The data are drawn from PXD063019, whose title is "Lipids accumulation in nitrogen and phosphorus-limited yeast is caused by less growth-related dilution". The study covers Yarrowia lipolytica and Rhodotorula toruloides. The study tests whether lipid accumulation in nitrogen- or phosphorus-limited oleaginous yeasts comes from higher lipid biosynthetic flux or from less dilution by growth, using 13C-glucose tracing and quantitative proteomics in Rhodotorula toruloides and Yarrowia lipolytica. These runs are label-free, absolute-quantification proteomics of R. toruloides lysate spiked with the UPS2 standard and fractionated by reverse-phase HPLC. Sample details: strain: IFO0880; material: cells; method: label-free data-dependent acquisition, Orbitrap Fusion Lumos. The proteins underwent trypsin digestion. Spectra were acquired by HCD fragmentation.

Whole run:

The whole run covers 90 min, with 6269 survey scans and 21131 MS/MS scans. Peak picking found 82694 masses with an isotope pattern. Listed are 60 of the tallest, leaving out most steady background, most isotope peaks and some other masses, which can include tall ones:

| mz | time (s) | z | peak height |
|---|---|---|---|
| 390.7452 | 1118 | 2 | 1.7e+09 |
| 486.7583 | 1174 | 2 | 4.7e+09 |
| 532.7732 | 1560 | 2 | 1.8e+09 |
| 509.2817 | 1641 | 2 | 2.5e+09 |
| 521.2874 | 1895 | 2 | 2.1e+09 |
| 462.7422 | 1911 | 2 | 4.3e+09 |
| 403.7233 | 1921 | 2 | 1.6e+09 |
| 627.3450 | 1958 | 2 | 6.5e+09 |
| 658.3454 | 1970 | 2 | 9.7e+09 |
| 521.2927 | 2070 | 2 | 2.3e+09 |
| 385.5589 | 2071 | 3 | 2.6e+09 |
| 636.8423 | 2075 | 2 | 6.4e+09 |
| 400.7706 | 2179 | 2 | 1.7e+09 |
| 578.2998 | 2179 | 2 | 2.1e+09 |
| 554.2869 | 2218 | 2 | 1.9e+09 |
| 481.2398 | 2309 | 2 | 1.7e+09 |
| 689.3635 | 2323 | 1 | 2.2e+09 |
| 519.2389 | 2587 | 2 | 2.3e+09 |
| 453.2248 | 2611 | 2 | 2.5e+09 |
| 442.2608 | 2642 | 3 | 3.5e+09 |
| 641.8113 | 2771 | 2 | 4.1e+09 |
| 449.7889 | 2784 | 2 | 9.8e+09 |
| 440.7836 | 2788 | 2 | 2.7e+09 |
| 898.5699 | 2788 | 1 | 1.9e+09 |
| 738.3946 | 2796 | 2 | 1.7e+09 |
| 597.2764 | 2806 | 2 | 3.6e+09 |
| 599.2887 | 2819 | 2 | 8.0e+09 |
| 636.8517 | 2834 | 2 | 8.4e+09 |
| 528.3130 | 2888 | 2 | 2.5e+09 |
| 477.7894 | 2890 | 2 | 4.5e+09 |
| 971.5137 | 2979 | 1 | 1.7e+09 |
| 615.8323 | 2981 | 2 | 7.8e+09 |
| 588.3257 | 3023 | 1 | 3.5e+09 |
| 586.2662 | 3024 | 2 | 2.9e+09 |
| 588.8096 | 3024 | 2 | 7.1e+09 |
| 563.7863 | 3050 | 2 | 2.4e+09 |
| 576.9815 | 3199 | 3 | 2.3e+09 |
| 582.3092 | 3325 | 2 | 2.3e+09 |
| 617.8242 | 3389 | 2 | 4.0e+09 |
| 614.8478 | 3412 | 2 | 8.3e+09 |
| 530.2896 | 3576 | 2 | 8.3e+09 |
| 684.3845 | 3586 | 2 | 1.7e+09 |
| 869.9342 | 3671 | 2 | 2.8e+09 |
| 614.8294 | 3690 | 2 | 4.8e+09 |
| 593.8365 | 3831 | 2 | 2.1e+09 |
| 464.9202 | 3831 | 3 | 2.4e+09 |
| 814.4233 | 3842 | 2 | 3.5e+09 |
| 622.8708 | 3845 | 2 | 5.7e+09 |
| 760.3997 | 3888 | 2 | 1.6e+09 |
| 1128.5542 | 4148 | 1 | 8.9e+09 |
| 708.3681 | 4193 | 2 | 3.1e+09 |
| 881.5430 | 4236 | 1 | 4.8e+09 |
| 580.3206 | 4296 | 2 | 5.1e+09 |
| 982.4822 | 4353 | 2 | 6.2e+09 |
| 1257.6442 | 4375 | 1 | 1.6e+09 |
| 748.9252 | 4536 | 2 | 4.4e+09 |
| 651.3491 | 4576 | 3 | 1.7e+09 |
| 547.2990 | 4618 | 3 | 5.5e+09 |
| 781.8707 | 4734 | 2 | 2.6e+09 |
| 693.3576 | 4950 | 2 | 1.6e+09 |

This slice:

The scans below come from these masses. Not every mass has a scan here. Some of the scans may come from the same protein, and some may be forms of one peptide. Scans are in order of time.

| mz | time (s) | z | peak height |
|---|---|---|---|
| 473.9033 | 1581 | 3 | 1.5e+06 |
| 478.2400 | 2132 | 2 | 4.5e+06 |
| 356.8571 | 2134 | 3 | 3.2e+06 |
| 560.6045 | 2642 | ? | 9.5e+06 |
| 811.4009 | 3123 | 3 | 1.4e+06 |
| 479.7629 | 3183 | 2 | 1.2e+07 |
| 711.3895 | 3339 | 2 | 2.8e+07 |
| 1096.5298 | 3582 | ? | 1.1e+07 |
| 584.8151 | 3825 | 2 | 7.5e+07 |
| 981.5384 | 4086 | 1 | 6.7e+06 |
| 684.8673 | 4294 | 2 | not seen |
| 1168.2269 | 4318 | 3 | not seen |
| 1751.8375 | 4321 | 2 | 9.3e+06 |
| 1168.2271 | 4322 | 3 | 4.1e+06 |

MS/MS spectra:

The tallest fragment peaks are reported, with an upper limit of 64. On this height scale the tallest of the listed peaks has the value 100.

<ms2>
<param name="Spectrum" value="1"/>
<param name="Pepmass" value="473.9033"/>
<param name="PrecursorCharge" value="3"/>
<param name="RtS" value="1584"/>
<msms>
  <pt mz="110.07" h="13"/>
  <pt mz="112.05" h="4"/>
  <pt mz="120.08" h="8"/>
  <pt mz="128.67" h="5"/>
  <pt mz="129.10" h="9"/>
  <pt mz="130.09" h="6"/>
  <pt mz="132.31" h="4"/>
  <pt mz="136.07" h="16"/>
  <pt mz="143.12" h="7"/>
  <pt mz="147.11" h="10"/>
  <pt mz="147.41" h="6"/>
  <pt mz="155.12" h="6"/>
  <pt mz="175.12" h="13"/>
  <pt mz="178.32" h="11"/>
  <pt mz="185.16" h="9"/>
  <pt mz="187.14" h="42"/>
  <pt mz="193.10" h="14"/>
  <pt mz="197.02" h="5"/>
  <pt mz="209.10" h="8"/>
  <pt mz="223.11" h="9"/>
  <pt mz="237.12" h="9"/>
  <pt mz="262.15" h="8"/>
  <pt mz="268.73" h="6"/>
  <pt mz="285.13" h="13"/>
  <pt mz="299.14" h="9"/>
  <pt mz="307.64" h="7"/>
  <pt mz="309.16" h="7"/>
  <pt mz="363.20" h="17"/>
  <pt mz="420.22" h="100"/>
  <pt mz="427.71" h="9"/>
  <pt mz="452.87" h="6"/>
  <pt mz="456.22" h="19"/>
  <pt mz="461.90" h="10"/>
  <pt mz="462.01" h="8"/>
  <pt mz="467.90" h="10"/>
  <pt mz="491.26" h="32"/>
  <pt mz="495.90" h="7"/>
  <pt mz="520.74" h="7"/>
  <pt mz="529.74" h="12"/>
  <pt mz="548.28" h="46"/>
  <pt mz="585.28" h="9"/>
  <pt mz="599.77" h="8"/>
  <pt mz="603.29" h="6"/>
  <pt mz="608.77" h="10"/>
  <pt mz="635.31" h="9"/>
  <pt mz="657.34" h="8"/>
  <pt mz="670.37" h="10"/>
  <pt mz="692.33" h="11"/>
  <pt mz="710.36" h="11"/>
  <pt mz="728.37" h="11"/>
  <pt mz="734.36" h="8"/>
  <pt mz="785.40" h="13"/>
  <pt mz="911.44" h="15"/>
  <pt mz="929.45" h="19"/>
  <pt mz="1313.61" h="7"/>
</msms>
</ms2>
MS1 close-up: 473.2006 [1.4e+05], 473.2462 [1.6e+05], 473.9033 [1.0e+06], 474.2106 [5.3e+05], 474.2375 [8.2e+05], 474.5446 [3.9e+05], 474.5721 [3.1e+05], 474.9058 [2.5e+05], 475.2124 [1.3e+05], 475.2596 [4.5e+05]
Peptide: TLFHASAGSGAGTSR (near certain, 99%)
Protein: Protein transport protein SEC31 (AAT19DRAFT_12671, A0A2T0AGX2)
What each peak is: 420.22 y4, 548.28 y6, 187.14 a2, 491.26 y5, 929.45 b10, 456.22 b10-H2O++, 363.20 y3, 911.44 b10-H2O, 285.13 FH internal, 785.40 b8, 175.12 y1, 110.07 imm H, 529.74 y12++, 710.36 b7-H2O, 728.37 b7, 692.33 y8, 467.90 precursor-H2O+++, 635.31 y7, 237.12 y5-H2O++, 427.71 b9-H2O++, 209.10 HA internal, 120.08 imm F, 262.15 y2, 657.34 b6, 309.16 y7-H2O++, 520.74 y12-H2O++, 603.29 y13++

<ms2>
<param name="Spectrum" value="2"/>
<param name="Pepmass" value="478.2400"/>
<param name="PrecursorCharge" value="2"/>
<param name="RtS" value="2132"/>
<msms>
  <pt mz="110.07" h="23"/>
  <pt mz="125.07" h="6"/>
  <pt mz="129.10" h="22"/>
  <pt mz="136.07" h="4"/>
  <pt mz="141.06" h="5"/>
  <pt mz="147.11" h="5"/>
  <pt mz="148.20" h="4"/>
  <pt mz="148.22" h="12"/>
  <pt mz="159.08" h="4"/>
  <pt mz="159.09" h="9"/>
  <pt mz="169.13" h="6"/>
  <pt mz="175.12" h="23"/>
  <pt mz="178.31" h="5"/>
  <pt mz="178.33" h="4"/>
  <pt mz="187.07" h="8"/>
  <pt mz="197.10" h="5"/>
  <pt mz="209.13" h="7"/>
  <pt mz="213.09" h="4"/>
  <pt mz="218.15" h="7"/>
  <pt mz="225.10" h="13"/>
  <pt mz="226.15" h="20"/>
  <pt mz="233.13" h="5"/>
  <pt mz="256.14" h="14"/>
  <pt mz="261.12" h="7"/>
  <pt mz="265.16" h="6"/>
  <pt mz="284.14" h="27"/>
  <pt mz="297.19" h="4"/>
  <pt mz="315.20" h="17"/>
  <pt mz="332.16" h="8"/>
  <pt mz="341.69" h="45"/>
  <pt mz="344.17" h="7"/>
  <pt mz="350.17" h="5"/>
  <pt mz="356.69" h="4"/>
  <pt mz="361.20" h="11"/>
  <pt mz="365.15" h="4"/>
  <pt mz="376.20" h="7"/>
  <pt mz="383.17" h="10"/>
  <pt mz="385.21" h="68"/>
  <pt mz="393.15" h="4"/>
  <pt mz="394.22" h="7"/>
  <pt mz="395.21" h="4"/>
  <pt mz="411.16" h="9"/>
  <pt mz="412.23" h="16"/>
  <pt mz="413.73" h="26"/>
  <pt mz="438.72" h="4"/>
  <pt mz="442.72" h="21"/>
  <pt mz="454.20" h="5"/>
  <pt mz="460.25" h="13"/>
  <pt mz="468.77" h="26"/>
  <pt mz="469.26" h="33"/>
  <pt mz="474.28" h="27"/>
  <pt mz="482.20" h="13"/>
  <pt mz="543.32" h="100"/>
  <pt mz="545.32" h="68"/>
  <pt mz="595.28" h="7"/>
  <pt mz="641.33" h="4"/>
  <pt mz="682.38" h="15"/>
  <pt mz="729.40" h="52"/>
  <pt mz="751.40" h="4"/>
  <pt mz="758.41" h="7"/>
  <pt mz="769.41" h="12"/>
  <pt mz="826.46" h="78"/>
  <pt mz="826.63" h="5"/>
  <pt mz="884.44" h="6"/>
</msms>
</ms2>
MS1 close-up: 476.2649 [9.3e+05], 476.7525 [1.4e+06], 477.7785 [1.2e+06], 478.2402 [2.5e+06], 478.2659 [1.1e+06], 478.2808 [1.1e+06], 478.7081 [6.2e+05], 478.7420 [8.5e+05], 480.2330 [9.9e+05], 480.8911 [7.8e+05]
Peptide: ADSHAIWR (near certain, 99%)
Protein: BY PROTMAP: gi|647395932|emb|CDR37840.1| RHTO0S03e00210g1_1 [Rhodosporidium toruloides] (FGENESH: predicted gene_8.40, A0A0K3CF48)
What each peak is: 385.21 y6++, 545.32 y4, 341.69 y5++, 474.28 y3, 175.12 y1, 110.07 imm H, 442.72 y7++, 682.38 y5, 482.20 b5, 769.41 y6, 361.20 y2, 383.17 a4, 411.16 b4, 159.09 imm W, 187.07 b2, 595.28 b6, 344.17 y2-NH3, 376.20 y6-H2O++, 884.44 y7, 393.15 b4-H2O, 159.08 a2, 751.40 y6-H2O

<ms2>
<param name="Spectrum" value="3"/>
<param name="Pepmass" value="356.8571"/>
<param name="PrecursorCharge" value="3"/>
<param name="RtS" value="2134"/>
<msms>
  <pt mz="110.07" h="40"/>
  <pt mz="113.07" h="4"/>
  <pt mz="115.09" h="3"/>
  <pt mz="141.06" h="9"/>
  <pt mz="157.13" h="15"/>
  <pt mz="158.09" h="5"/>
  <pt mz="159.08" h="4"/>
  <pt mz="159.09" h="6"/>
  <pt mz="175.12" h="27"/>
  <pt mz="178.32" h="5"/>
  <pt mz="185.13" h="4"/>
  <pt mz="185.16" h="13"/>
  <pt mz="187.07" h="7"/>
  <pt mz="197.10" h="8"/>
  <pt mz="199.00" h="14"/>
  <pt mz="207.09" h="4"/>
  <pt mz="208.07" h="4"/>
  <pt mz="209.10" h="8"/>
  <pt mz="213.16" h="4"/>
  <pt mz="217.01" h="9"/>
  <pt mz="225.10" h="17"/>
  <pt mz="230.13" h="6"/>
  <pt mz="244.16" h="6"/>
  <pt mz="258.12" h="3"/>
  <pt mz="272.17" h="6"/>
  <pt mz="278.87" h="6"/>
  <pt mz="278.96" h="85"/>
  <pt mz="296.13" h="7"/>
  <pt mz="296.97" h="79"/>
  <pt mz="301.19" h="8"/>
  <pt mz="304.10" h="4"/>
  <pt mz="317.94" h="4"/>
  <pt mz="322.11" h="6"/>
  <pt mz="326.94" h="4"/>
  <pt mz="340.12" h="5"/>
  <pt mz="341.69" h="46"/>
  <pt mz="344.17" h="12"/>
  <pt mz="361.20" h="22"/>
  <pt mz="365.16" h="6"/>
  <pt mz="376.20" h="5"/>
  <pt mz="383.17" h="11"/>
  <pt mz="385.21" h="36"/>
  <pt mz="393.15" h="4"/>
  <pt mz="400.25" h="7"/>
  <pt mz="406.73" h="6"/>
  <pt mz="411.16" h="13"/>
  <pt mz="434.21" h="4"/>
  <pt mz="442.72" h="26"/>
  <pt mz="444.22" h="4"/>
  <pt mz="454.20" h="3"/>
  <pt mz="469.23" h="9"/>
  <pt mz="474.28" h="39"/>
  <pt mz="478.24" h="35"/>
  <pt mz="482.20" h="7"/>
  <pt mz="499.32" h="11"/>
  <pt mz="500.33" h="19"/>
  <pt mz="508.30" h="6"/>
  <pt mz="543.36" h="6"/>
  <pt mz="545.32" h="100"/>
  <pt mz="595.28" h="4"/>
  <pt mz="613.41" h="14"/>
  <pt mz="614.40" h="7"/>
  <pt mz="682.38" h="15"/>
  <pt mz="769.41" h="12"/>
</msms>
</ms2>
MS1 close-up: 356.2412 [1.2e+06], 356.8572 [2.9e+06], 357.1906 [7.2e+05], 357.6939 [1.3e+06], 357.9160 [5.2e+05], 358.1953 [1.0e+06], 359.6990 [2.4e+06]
Compared with scan 2, the neutral mass is about 113.08 Da heavier. The two peak together, so the shorter may have broken off the longer in the ion source. The peaks in common include scan 2's y2, y3, y4, y5, y5++, y6, y6++ and y7++. Shifted by that mass: that scan's b5 to 595.28 (b6 here).
Peptide: LADSHAIWR (near certain, 99%)
Protein: BY PROTMAP: gi|647395932|emb|CDR37840.1| RHTO0S03e00210g1_1 [Rhodosporidium toruloides] (FGENESH: predicted gene_8.40, A0A0K3CF48)
What each peak is: 545.32 y4, 341.69 y5++, 110.07 imm H, 474.28 y3, 385.21 y6++, 478.24 y8++, 175.12 y1, 442.72 y7++, 361.20 y2, 225.10 SH internal, 682.38 y5, 157.13 a2, 411.16 ADSH internal, 344.17 y2-NH3, 769.41 y6, 469.23 y8-H2O++, 209.10 HA internal, 197.10 SH-CO internal, 296.13 SHA internal, 187.07 AD internal, 159.09 imm W, 322.11 DSH-H2O internal, 376.20 y6-H2O++, 158.09 y1-NH3, 340.12 DSH internal, 159.08 AD-CO internal, 185.13 b2, 207.09 SH-H2O internal, 595.28 b6

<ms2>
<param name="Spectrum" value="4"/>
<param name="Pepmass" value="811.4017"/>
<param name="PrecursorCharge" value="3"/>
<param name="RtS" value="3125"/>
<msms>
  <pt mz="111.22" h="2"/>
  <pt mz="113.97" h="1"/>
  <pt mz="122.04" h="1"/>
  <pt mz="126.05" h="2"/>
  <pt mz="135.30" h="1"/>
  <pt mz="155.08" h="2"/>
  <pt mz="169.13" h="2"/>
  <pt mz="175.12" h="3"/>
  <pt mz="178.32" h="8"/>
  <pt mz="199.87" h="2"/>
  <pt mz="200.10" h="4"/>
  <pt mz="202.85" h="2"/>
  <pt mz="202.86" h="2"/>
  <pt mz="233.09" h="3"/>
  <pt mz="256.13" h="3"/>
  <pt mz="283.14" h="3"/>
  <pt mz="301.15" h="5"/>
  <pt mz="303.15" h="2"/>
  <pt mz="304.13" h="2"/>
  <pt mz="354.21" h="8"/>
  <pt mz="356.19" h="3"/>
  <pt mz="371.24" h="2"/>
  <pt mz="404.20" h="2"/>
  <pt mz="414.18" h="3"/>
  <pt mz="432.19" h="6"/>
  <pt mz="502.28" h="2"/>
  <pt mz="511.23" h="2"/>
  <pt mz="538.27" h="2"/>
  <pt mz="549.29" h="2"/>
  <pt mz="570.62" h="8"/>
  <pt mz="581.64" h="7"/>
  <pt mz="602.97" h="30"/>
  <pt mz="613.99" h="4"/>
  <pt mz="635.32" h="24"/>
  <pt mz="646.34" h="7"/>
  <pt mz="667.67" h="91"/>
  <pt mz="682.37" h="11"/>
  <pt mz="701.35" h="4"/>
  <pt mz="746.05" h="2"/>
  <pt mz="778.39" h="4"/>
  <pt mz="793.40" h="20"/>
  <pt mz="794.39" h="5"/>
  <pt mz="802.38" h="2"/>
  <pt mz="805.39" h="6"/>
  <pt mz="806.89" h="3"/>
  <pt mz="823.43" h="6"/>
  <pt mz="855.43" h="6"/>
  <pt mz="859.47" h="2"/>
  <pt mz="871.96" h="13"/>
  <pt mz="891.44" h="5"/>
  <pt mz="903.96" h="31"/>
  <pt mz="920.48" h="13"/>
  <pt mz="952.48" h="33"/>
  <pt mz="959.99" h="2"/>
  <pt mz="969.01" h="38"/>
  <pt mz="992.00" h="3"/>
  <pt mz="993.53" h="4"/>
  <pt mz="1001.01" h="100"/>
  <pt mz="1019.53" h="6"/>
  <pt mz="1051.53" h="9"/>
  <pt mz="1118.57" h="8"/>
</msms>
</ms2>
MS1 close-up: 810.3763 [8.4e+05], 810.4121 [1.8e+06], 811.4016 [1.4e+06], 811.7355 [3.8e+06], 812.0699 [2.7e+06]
Peptide: GAAMTPPPPPQGAAFPRPPSAGGM[+15.9949]R (very likely, 90%)
Protein: Protein transport protein SEC31 (AAT19DRAFT_12671, A0A2T0AGX2)
What each peak is: 1001.01 y20++, 969.01 y20-CH4SO++, 952.48 y19++, 903.96 y18++, 920.48 y19-CH4SO++, 871.96 y18-CH4SO++, 1051.53 y21++, 855.43 y17++, 823.43 y17-CH4SO++, 1019.53 y21-CH4SO++, 805.39 precursor-H2O+++, 432.19 b5, 200.10 b3, 175.12 y1, 283.14 PQG internal, 414.18 b5-H2O, 256.13 PSA internal, 992.00 y20-H2O++, 806.89 y16++, 511.23 b6-H2O, 404.20 a5

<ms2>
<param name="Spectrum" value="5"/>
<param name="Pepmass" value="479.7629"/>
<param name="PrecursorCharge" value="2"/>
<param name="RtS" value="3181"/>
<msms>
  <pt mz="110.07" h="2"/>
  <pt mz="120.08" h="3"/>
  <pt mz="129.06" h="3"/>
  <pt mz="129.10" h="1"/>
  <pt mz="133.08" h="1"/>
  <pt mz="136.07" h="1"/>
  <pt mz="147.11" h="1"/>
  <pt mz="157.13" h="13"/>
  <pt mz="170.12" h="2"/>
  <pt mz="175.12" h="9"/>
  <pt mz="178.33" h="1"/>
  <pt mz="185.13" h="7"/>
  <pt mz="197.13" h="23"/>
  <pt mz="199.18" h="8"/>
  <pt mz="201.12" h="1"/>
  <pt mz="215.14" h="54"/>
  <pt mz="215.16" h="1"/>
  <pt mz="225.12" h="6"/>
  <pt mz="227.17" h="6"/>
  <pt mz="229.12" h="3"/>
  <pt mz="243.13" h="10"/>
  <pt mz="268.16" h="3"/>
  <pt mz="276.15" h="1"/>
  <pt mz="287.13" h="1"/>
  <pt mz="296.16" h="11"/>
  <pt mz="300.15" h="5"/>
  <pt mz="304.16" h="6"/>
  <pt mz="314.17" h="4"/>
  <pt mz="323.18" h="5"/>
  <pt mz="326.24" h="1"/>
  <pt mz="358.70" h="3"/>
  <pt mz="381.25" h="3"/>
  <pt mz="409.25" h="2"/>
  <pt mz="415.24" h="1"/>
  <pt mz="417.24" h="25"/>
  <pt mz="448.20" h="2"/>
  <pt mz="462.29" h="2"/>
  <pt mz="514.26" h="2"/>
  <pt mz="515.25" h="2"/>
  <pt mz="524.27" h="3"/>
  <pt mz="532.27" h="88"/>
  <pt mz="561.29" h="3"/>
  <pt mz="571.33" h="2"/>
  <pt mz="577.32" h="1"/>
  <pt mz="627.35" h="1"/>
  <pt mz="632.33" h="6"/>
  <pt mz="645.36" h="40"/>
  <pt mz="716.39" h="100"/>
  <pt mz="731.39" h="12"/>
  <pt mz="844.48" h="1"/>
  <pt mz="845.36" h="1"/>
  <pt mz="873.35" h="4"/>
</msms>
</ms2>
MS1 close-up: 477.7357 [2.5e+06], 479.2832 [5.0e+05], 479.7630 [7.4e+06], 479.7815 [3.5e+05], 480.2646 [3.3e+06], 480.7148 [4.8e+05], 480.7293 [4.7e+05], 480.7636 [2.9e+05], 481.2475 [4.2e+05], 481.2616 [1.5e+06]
Peptide: EIALDLER (near certain, 99%)
Protein: DUF1776-domain containing protein (FGENESH: predicted gene_7.157, A0A0K3CL31)
What each peak is: 716.39 y6, 532.27 y4, 215.14 a2, 645.36 y5, 417.24 y3, 157.13 IA-CO internal, 296.16 b3-H2O, 243.13 b2, 175.12 y1, 185.13 IA internal, 304.16 y2, 225.12 b2-H2O, 300.15 ALD internal, 323.18 y5++, 314.17 b3, 358.70 y6++, 524.27 b5-H2O, 229.12 LD internal, 409.25 b4-H2O, 514.26 y4-H2O, 515.25 y4-NH3, 201.12 LD-CO internal, 287.13 y2-NH3, 627.35 y5-H2O, 415.24 y7++

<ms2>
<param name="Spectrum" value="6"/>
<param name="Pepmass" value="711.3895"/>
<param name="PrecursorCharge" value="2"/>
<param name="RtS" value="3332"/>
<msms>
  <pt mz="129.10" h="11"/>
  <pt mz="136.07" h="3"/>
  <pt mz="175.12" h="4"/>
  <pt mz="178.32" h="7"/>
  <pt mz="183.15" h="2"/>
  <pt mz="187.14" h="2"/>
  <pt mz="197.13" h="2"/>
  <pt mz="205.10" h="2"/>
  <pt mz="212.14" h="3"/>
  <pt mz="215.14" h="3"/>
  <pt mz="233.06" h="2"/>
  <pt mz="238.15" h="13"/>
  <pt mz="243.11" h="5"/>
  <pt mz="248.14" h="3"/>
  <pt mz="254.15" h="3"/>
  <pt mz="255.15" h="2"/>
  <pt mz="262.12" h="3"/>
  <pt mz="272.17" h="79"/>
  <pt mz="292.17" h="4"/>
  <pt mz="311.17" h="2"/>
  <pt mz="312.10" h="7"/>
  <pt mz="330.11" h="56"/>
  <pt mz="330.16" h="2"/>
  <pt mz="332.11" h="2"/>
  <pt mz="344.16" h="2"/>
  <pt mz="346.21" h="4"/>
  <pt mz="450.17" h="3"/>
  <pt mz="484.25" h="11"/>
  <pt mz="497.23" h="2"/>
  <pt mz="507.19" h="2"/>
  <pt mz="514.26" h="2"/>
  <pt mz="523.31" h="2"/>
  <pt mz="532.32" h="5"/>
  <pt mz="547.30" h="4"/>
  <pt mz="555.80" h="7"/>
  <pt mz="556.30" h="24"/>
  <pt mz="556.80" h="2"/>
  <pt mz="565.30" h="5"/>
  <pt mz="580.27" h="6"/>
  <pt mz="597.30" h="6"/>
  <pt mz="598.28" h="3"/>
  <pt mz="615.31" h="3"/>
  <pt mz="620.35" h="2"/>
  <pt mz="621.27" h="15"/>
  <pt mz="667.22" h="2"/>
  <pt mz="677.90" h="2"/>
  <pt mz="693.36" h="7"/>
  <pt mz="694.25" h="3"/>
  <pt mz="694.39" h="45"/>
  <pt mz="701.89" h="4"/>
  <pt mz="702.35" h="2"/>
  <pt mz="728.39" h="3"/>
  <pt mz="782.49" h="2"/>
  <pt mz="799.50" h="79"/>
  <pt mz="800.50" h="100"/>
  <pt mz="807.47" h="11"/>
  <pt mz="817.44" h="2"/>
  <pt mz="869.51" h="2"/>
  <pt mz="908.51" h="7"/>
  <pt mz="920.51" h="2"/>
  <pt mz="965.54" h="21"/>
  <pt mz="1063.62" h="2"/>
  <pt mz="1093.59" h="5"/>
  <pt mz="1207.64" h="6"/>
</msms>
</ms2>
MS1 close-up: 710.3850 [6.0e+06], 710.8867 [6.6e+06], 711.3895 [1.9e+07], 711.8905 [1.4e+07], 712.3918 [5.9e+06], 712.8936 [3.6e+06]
Peptide: ITNQGTLPIPDPR (near certain, 99%)
Protein: DUF1776-domain containing protein (FGENESH: predicted gene_7.157, A0A0K3CL31)
What each peak is: 272.17 y2, 694.39 y6, 965.54 y9, 807.47 y7, 484.25 y4, 908.51 y8, 597.30 b6-H2O, 1207.64 y11, 1093.59 y10, 547.30 y10++, 175.12 y1, 728.39 b7, 615.31 b6, 215.14 b2, 598.28 b6-NH3, 514.26 b5, 187.14 a2, 255.15 y2-NH3, 344.16 TNQ internal, 311.17 b3-H2O, 920.51 b9-H2O, 197.13 b2-H2O, 497.23 b5-NH3

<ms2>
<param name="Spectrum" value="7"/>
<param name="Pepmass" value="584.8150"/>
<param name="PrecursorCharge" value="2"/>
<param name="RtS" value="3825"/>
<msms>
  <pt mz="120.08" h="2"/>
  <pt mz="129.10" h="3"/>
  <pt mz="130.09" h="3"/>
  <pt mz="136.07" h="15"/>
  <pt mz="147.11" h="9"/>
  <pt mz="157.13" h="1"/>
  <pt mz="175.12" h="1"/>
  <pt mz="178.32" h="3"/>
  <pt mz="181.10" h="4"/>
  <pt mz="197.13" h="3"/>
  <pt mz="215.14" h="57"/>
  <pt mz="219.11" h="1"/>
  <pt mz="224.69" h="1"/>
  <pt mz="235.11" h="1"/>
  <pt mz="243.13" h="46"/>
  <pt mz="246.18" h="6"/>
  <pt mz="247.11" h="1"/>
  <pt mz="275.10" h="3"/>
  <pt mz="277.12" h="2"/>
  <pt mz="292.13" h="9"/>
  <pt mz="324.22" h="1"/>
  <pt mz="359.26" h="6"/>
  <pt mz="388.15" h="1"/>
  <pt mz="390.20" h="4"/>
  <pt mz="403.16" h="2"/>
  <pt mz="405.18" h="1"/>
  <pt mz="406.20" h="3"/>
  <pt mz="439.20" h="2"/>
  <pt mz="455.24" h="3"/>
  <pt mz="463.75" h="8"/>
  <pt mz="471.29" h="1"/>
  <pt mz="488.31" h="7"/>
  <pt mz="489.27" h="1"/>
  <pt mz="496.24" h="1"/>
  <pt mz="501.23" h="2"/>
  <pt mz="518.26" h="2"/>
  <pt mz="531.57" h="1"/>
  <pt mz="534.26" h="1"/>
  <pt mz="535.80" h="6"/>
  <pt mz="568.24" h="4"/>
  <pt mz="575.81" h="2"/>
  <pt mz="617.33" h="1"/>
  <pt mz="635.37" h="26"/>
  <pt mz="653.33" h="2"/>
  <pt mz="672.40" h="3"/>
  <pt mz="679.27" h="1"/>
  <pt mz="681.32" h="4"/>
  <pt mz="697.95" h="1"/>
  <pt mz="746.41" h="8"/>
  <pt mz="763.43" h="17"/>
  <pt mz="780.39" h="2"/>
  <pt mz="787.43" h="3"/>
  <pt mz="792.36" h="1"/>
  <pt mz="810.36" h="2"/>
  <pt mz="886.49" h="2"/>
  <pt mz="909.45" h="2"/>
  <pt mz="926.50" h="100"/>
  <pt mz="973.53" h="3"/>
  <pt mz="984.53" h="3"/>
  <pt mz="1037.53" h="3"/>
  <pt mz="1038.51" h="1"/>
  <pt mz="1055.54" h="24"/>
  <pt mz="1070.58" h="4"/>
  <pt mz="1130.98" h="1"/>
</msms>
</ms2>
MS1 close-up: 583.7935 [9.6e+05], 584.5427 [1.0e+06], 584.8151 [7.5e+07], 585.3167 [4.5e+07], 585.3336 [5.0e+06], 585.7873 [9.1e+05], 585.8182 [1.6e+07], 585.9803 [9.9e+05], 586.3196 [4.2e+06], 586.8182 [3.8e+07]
Peptide: LEYQFELVK (near certain, 99%)
Protein: Protein transport protein SEC31 (AAT19DRAFT_12671, A0A2T0AGX2)
What each peak is: 926.50 y7, 215.14 a2, 243.13 b2, 635.37 y5, 1055.54 y8, 763.43 y6, 136.07 imm Y, 292.13 YQ internal, 147.11 y1, 463.75 y7++, 746.41 y6-NH3, 488.31 y4, 359.26 y3, 246.18 y2, 390.20 FEL internal, 568.24 EYQF internal, 681.32 b5, 130.09 y1-NH3, 455.24 y7-NH3++, 1037.53 y8-H2O, 406.20 b3, 129.10 y1-H2O, 439.20 YQF internal, 120.08 imm F, 810.36 b6, 277.12 FE internal, 575.81 precursor-H2O++, 653.33 a5, 518.26 QFEL internal, 405.18 QFE internal, 1038.51 y8-NH3, 534.26 b4, 489.27 FELV internal, 792.36 b6-H2O

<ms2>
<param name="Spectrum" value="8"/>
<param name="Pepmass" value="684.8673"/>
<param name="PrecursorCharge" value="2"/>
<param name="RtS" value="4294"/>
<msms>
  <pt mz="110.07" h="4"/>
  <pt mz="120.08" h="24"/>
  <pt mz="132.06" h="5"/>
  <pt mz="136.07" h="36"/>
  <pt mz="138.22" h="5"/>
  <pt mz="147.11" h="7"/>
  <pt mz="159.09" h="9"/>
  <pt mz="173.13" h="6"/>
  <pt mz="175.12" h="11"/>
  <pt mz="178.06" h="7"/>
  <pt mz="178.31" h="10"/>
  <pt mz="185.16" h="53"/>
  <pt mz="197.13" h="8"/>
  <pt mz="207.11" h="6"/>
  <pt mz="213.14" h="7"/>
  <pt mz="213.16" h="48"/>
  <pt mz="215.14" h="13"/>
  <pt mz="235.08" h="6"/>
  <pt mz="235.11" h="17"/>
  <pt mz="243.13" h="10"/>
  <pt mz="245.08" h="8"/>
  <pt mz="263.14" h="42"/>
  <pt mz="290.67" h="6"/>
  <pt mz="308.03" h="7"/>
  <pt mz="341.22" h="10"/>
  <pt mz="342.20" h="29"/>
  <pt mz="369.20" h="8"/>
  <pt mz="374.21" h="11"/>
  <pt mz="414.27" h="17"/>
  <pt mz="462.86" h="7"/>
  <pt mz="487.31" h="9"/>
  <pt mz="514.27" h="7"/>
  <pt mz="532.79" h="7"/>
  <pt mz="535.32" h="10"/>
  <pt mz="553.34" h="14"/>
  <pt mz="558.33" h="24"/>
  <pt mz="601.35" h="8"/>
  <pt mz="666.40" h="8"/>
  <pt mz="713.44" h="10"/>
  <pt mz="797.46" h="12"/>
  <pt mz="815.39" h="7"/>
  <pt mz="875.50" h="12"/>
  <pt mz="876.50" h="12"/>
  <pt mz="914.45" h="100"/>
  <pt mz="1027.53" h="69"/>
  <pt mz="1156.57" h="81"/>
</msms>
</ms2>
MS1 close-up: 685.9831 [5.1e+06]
Peptide: VLEIC[+125.0477]QAIQAR (near certain, 99%)
Protein: Protein transport protein SEC31 (AAT19DRAFT_12671, A0A2T0AGX2)
What each peak is: 914.45 y7, 1156.57 y9, 1027.53 y8, 185.16 a2, 213.16 b2, 342.20 b3, 558.33 y5, 215.14 LE-CO internal, 374.21 y3, 175.12 y1, 243.13 LE internal, 514.27 y8++

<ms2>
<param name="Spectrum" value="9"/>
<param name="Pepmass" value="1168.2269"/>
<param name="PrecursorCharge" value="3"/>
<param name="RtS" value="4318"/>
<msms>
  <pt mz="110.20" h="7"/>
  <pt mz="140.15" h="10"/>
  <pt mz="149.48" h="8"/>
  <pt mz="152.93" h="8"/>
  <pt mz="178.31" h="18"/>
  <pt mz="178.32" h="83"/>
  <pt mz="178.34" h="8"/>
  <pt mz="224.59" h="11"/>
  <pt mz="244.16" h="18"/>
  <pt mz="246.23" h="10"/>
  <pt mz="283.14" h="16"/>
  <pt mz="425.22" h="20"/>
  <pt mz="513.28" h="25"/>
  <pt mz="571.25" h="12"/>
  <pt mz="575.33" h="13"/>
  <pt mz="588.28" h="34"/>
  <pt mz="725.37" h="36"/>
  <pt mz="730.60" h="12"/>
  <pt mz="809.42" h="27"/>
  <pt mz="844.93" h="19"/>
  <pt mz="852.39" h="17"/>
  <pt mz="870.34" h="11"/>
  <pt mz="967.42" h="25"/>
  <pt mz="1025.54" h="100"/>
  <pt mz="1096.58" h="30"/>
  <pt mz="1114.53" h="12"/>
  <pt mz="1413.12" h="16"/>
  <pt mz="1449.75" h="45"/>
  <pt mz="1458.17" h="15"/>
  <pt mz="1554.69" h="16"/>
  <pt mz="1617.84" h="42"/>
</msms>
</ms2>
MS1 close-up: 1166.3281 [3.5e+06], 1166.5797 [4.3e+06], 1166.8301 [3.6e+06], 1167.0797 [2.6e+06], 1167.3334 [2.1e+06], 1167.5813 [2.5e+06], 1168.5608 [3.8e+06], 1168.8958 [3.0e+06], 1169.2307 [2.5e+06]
Peptide: NPYAAAPPMSNPLDDPYAPAPGQAAPPAANPYAPK (very likely, 90%)
Protein: Protein transport protein SEC31 (AAT19DRAFT_12671, A0A2T0AGX2)
What each peak is: 1025.54 y10, 1449.75 y15, 1617.84 y17, 725.37 y15++, 588.28 b6, 1096.58 y11, 809.42 y17++, 513.28 y10++, 425.22 PGQAA internal, 844.93 y18++, 244.16 y2, 283.14 PGQ internal, 1554.69 b15, 575.33 y5, 571.25 b6-NH3

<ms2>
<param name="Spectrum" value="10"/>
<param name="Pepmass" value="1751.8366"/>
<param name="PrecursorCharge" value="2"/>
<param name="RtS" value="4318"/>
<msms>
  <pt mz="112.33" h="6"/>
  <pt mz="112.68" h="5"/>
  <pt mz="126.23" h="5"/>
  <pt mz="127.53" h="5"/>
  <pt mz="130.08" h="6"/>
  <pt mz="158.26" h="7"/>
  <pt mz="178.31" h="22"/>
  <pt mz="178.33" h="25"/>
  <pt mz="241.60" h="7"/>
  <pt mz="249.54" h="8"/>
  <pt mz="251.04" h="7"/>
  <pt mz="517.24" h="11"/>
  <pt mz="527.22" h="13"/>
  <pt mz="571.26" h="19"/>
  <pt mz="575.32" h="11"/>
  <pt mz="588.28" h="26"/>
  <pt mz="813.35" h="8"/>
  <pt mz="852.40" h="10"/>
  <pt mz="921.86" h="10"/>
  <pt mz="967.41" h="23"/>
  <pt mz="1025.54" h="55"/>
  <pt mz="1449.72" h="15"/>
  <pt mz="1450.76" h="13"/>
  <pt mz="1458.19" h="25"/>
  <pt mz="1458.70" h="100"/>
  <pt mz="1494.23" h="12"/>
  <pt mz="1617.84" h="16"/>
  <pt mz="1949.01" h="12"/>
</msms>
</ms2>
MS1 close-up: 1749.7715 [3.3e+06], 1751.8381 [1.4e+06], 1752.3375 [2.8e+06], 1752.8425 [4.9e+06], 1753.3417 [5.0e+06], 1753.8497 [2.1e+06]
The same neutral mass as scan 9, at another charge and at about the same time. Shared peaks include that scan's b6, y5, y10, y15 and y17.
Peptide: NPYAAAPPMSNPLDDPYAPAPGQAAPPAANPYAPK (toss-up, 60%) or other (toss-up, 40%)
Protein: Protein transport protein SEC31 (AAT19DRAFT_12671, A0A2T0AGX2), if the peptide is right
What each peak is: 1025.54 y10, 588.28 b6, 1458.19 y29++, 571.26 b6-NH3, 1617.84 y17, 1449.72 y15, 527.22 PPMSN internal, 1949.01 y20, 517.24 b5, 575.32 y5, 130.08 y1-NH3

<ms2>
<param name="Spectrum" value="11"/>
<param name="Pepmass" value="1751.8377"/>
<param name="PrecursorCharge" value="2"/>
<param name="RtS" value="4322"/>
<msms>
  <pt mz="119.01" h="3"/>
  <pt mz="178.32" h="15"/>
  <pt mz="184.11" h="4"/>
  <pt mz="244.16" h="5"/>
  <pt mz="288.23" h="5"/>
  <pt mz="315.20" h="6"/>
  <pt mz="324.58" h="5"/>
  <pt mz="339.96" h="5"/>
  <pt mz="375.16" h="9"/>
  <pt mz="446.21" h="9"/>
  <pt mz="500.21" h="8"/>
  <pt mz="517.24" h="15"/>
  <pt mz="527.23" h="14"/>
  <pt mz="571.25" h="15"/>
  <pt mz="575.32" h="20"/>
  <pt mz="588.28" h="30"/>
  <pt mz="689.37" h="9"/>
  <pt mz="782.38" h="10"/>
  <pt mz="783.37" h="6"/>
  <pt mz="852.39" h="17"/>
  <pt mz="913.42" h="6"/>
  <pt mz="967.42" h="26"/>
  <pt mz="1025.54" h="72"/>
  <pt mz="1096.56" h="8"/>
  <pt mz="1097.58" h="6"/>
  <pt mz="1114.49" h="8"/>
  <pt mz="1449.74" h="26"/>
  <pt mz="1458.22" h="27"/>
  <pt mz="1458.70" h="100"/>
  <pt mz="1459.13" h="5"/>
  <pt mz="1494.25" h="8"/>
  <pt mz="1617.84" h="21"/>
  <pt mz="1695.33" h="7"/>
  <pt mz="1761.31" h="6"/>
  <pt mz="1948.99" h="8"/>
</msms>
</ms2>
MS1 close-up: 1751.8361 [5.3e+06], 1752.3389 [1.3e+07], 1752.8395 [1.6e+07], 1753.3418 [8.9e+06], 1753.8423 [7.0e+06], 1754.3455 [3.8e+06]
The same neutral mass as scan 9, at another charge and at about the same time. The peaks in common include scan 9's b6, y2, y5, y10, y11, y15 and y17.
Peptide: NPYAAAPPMSNPLDDPYAPAPGQAAPPAANPYAPK (very likely, 90%)
Protein: Protein transport protein SEC31 (AAT19DRAFT_12671, A0A2T0AGX2)
What each peak is: 1025.54 y10, 588.28 b6, 1458.22 y29++, 1449.74 y15, 1617.84 y17, 575.32 y5, 571.25 b6-NH3, 517.24 b5, 527.23 PPMSN internal, 782.38 b8, 446.21 b4, 375.16 b3, 689.37 y6, 500.21 b5-NH3, 1114.49 b11, 1948.99 y20, 1096.56 y11, 913.42 b9, 315.20 y3, 244.16 y2, 184.11 a2

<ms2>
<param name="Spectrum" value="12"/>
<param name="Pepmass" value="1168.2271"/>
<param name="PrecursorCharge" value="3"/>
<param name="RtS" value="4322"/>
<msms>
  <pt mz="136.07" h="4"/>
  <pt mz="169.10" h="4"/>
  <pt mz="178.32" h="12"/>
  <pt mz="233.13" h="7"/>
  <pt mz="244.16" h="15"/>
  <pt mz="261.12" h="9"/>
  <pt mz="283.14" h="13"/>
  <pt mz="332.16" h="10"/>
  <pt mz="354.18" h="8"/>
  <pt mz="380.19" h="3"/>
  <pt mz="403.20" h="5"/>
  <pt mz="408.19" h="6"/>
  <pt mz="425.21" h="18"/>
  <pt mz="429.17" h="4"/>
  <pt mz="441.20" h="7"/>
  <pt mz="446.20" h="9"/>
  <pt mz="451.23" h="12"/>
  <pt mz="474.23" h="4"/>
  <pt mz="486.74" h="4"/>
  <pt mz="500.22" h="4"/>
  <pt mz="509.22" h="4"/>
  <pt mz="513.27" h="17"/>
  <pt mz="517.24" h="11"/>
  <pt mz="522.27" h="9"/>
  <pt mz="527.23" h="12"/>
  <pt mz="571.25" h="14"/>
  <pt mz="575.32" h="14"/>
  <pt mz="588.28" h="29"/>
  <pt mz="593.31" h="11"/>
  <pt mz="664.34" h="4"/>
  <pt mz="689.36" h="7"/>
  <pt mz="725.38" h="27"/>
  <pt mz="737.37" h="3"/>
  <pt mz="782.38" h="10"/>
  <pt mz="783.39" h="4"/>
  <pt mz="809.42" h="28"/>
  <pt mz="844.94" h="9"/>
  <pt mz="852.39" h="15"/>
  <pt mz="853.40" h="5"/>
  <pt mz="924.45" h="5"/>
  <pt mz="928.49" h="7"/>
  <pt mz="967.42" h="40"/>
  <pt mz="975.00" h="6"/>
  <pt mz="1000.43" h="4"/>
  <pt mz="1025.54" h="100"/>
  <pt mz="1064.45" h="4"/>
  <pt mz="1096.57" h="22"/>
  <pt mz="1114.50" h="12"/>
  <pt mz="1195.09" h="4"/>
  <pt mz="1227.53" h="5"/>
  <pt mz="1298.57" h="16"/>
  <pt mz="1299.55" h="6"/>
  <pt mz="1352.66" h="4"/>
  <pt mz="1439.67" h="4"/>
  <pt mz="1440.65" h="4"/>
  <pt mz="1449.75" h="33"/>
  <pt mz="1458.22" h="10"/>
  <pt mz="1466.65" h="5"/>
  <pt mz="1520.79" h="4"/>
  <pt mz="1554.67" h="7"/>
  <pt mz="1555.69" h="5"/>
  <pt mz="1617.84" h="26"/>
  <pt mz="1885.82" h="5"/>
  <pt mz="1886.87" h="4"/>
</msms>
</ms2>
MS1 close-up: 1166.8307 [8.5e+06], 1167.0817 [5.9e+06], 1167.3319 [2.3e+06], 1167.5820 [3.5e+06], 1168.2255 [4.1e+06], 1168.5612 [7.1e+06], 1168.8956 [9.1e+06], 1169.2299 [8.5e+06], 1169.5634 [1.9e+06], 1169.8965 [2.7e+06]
Same precursor as scan 9 and at about the same time. The peaks in common include scan 9's y10, y10++, y11, y15, y15++, y17, y17++ and y18++.
Peptide: NPYAAAPPMSNPLDDPYAPAPGQAAPPAANPYAPK (near certain, 99%)
Protein: Protein transport protein SEC31 (AAT19DRAFT_12671, A0A2T0AGX2)
What each peak is: 1025.54 y10, 1449.75 y15, 588.28 b6, 809.42 y17++, 725.38 y15++, 1617.84 y17, 1096.57 y11, 425.21 PGQAA internal, 513.27 y10++, 244.16 y2, 575.32 y5, 571.25 b6-NH3, 283.14 PGQ internal, 527.23 PPMSN internal, 1114.50 b11, 451.23 PAPGQ internal, 517.24 b5, 1458.22 y29++, 782.38 b8, 332.16 PYA internal, 446.20 b4, 844.94 y18++, 261.12 PY internal, 522.27 PAPGQA internal, 354.18 APGQ internal, 233.13 PY-CO internal, 1554.67 b15, 928.49 y9, 689.36 y6, 441.20 PLDD internal, 975.00 y20++, 403.20 PYAA internal, 1885.82 b18, 1195.09 y24++, 500.22 b5-NH3, 474.23 PYAAA internal, 1520.79 y16, 169.10 AP internal, 136.07 imm Y, 1439.67 b14, 429.17 b4-NH3

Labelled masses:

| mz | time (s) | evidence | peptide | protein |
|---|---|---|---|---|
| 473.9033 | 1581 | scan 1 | TLFHASAGSGAGTSR | Protein transport protein SEC31 (A0A2T0AGX2) |
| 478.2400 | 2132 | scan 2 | ADSHAIWR | BY PROTMAP: gi|647395932|emb|CDR37840.1| RHTO0S03e00210g1_1 [Rhodosporidium toruloides] (A0A0K3CF48) |
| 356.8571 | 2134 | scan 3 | LADSHAIWR | BY PROTMAP: gi|647395932|emb|CDR37840.1| RHTO0S03e00210g1_1 [Rhodosporidium toruloides] (A0A0K3CF48) |
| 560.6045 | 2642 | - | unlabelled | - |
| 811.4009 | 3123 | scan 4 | GAAMTPPPPPQGAAFPRPPSAGGM[+15.9949]R | Protein transport protein SEC31 (A0A2T0AGX2) |
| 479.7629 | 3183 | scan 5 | EIALDLER | DUF1776-domain containing protein (A0A0K3CL31) |
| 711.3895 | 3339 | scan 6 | ITNQGTLPIPDPR | DUF1776-domain containing protein (A0A0K3CL31) |
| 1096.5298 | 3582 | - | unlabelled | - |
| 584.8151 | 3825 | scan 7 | LEYQFELVK | Protein transport protein SEC31 (A0A2T0AGX2) |
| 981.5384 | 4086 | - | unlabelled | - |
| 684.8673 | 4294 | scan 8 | VLEIC[+125.0477]QAIQAR | Protein transport protein SEC31 (A0A2T0AGX2) |
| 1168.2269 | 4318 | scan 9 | NPYAAAPPMSNPLDDPYAPAPGQAAPPAANPYAPK | Protein transport protein SEC31 (A0A2T0AGX2) |
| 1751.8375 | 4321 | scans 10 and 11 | NPYAAAPPMSNPLDDPYAPAPGQAAPPAANPYAPK | Protein transport protein SEC31 (A0A2T0AGX2) |
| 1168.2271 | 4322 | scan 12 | NPYAAAPPMSNPLDDPYAPAPGQAAPPAANPYAPK | Protein transport protein SEC31 (A0A2T0AGX2) |

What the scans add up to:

- Scans 1, 4, 7, 8, 9, 11 and 12: 5 peptides of Protein transport protein SEC31 (AAT19DRAFT_12671, A0A2T0AGX2). These scans cover residues 504-518, 814-822, 1073-1107, 1386-1410 and 1632-1642 of its 1681 residues. Scan 10 may belong here too.
- Scans 2 and 3: 2 peptides of BY PROTMAP: gi|647395932|emb|CDR37840.1| RHTO0S03e00210g1_1 [Rhodosporidium toruloides] (FGENESH: predicted gene_8.40, A0A0K3CF48). These scans cover residues 210-218 of its 701 residues.
- Scans 5 and 6: 2 peptides of DUF1776-domain containing protein (FGENESH: predicted gene_7.157, A0A0K3CL31). These scans cover residues 52-64 and 180-187 of its 660 residues.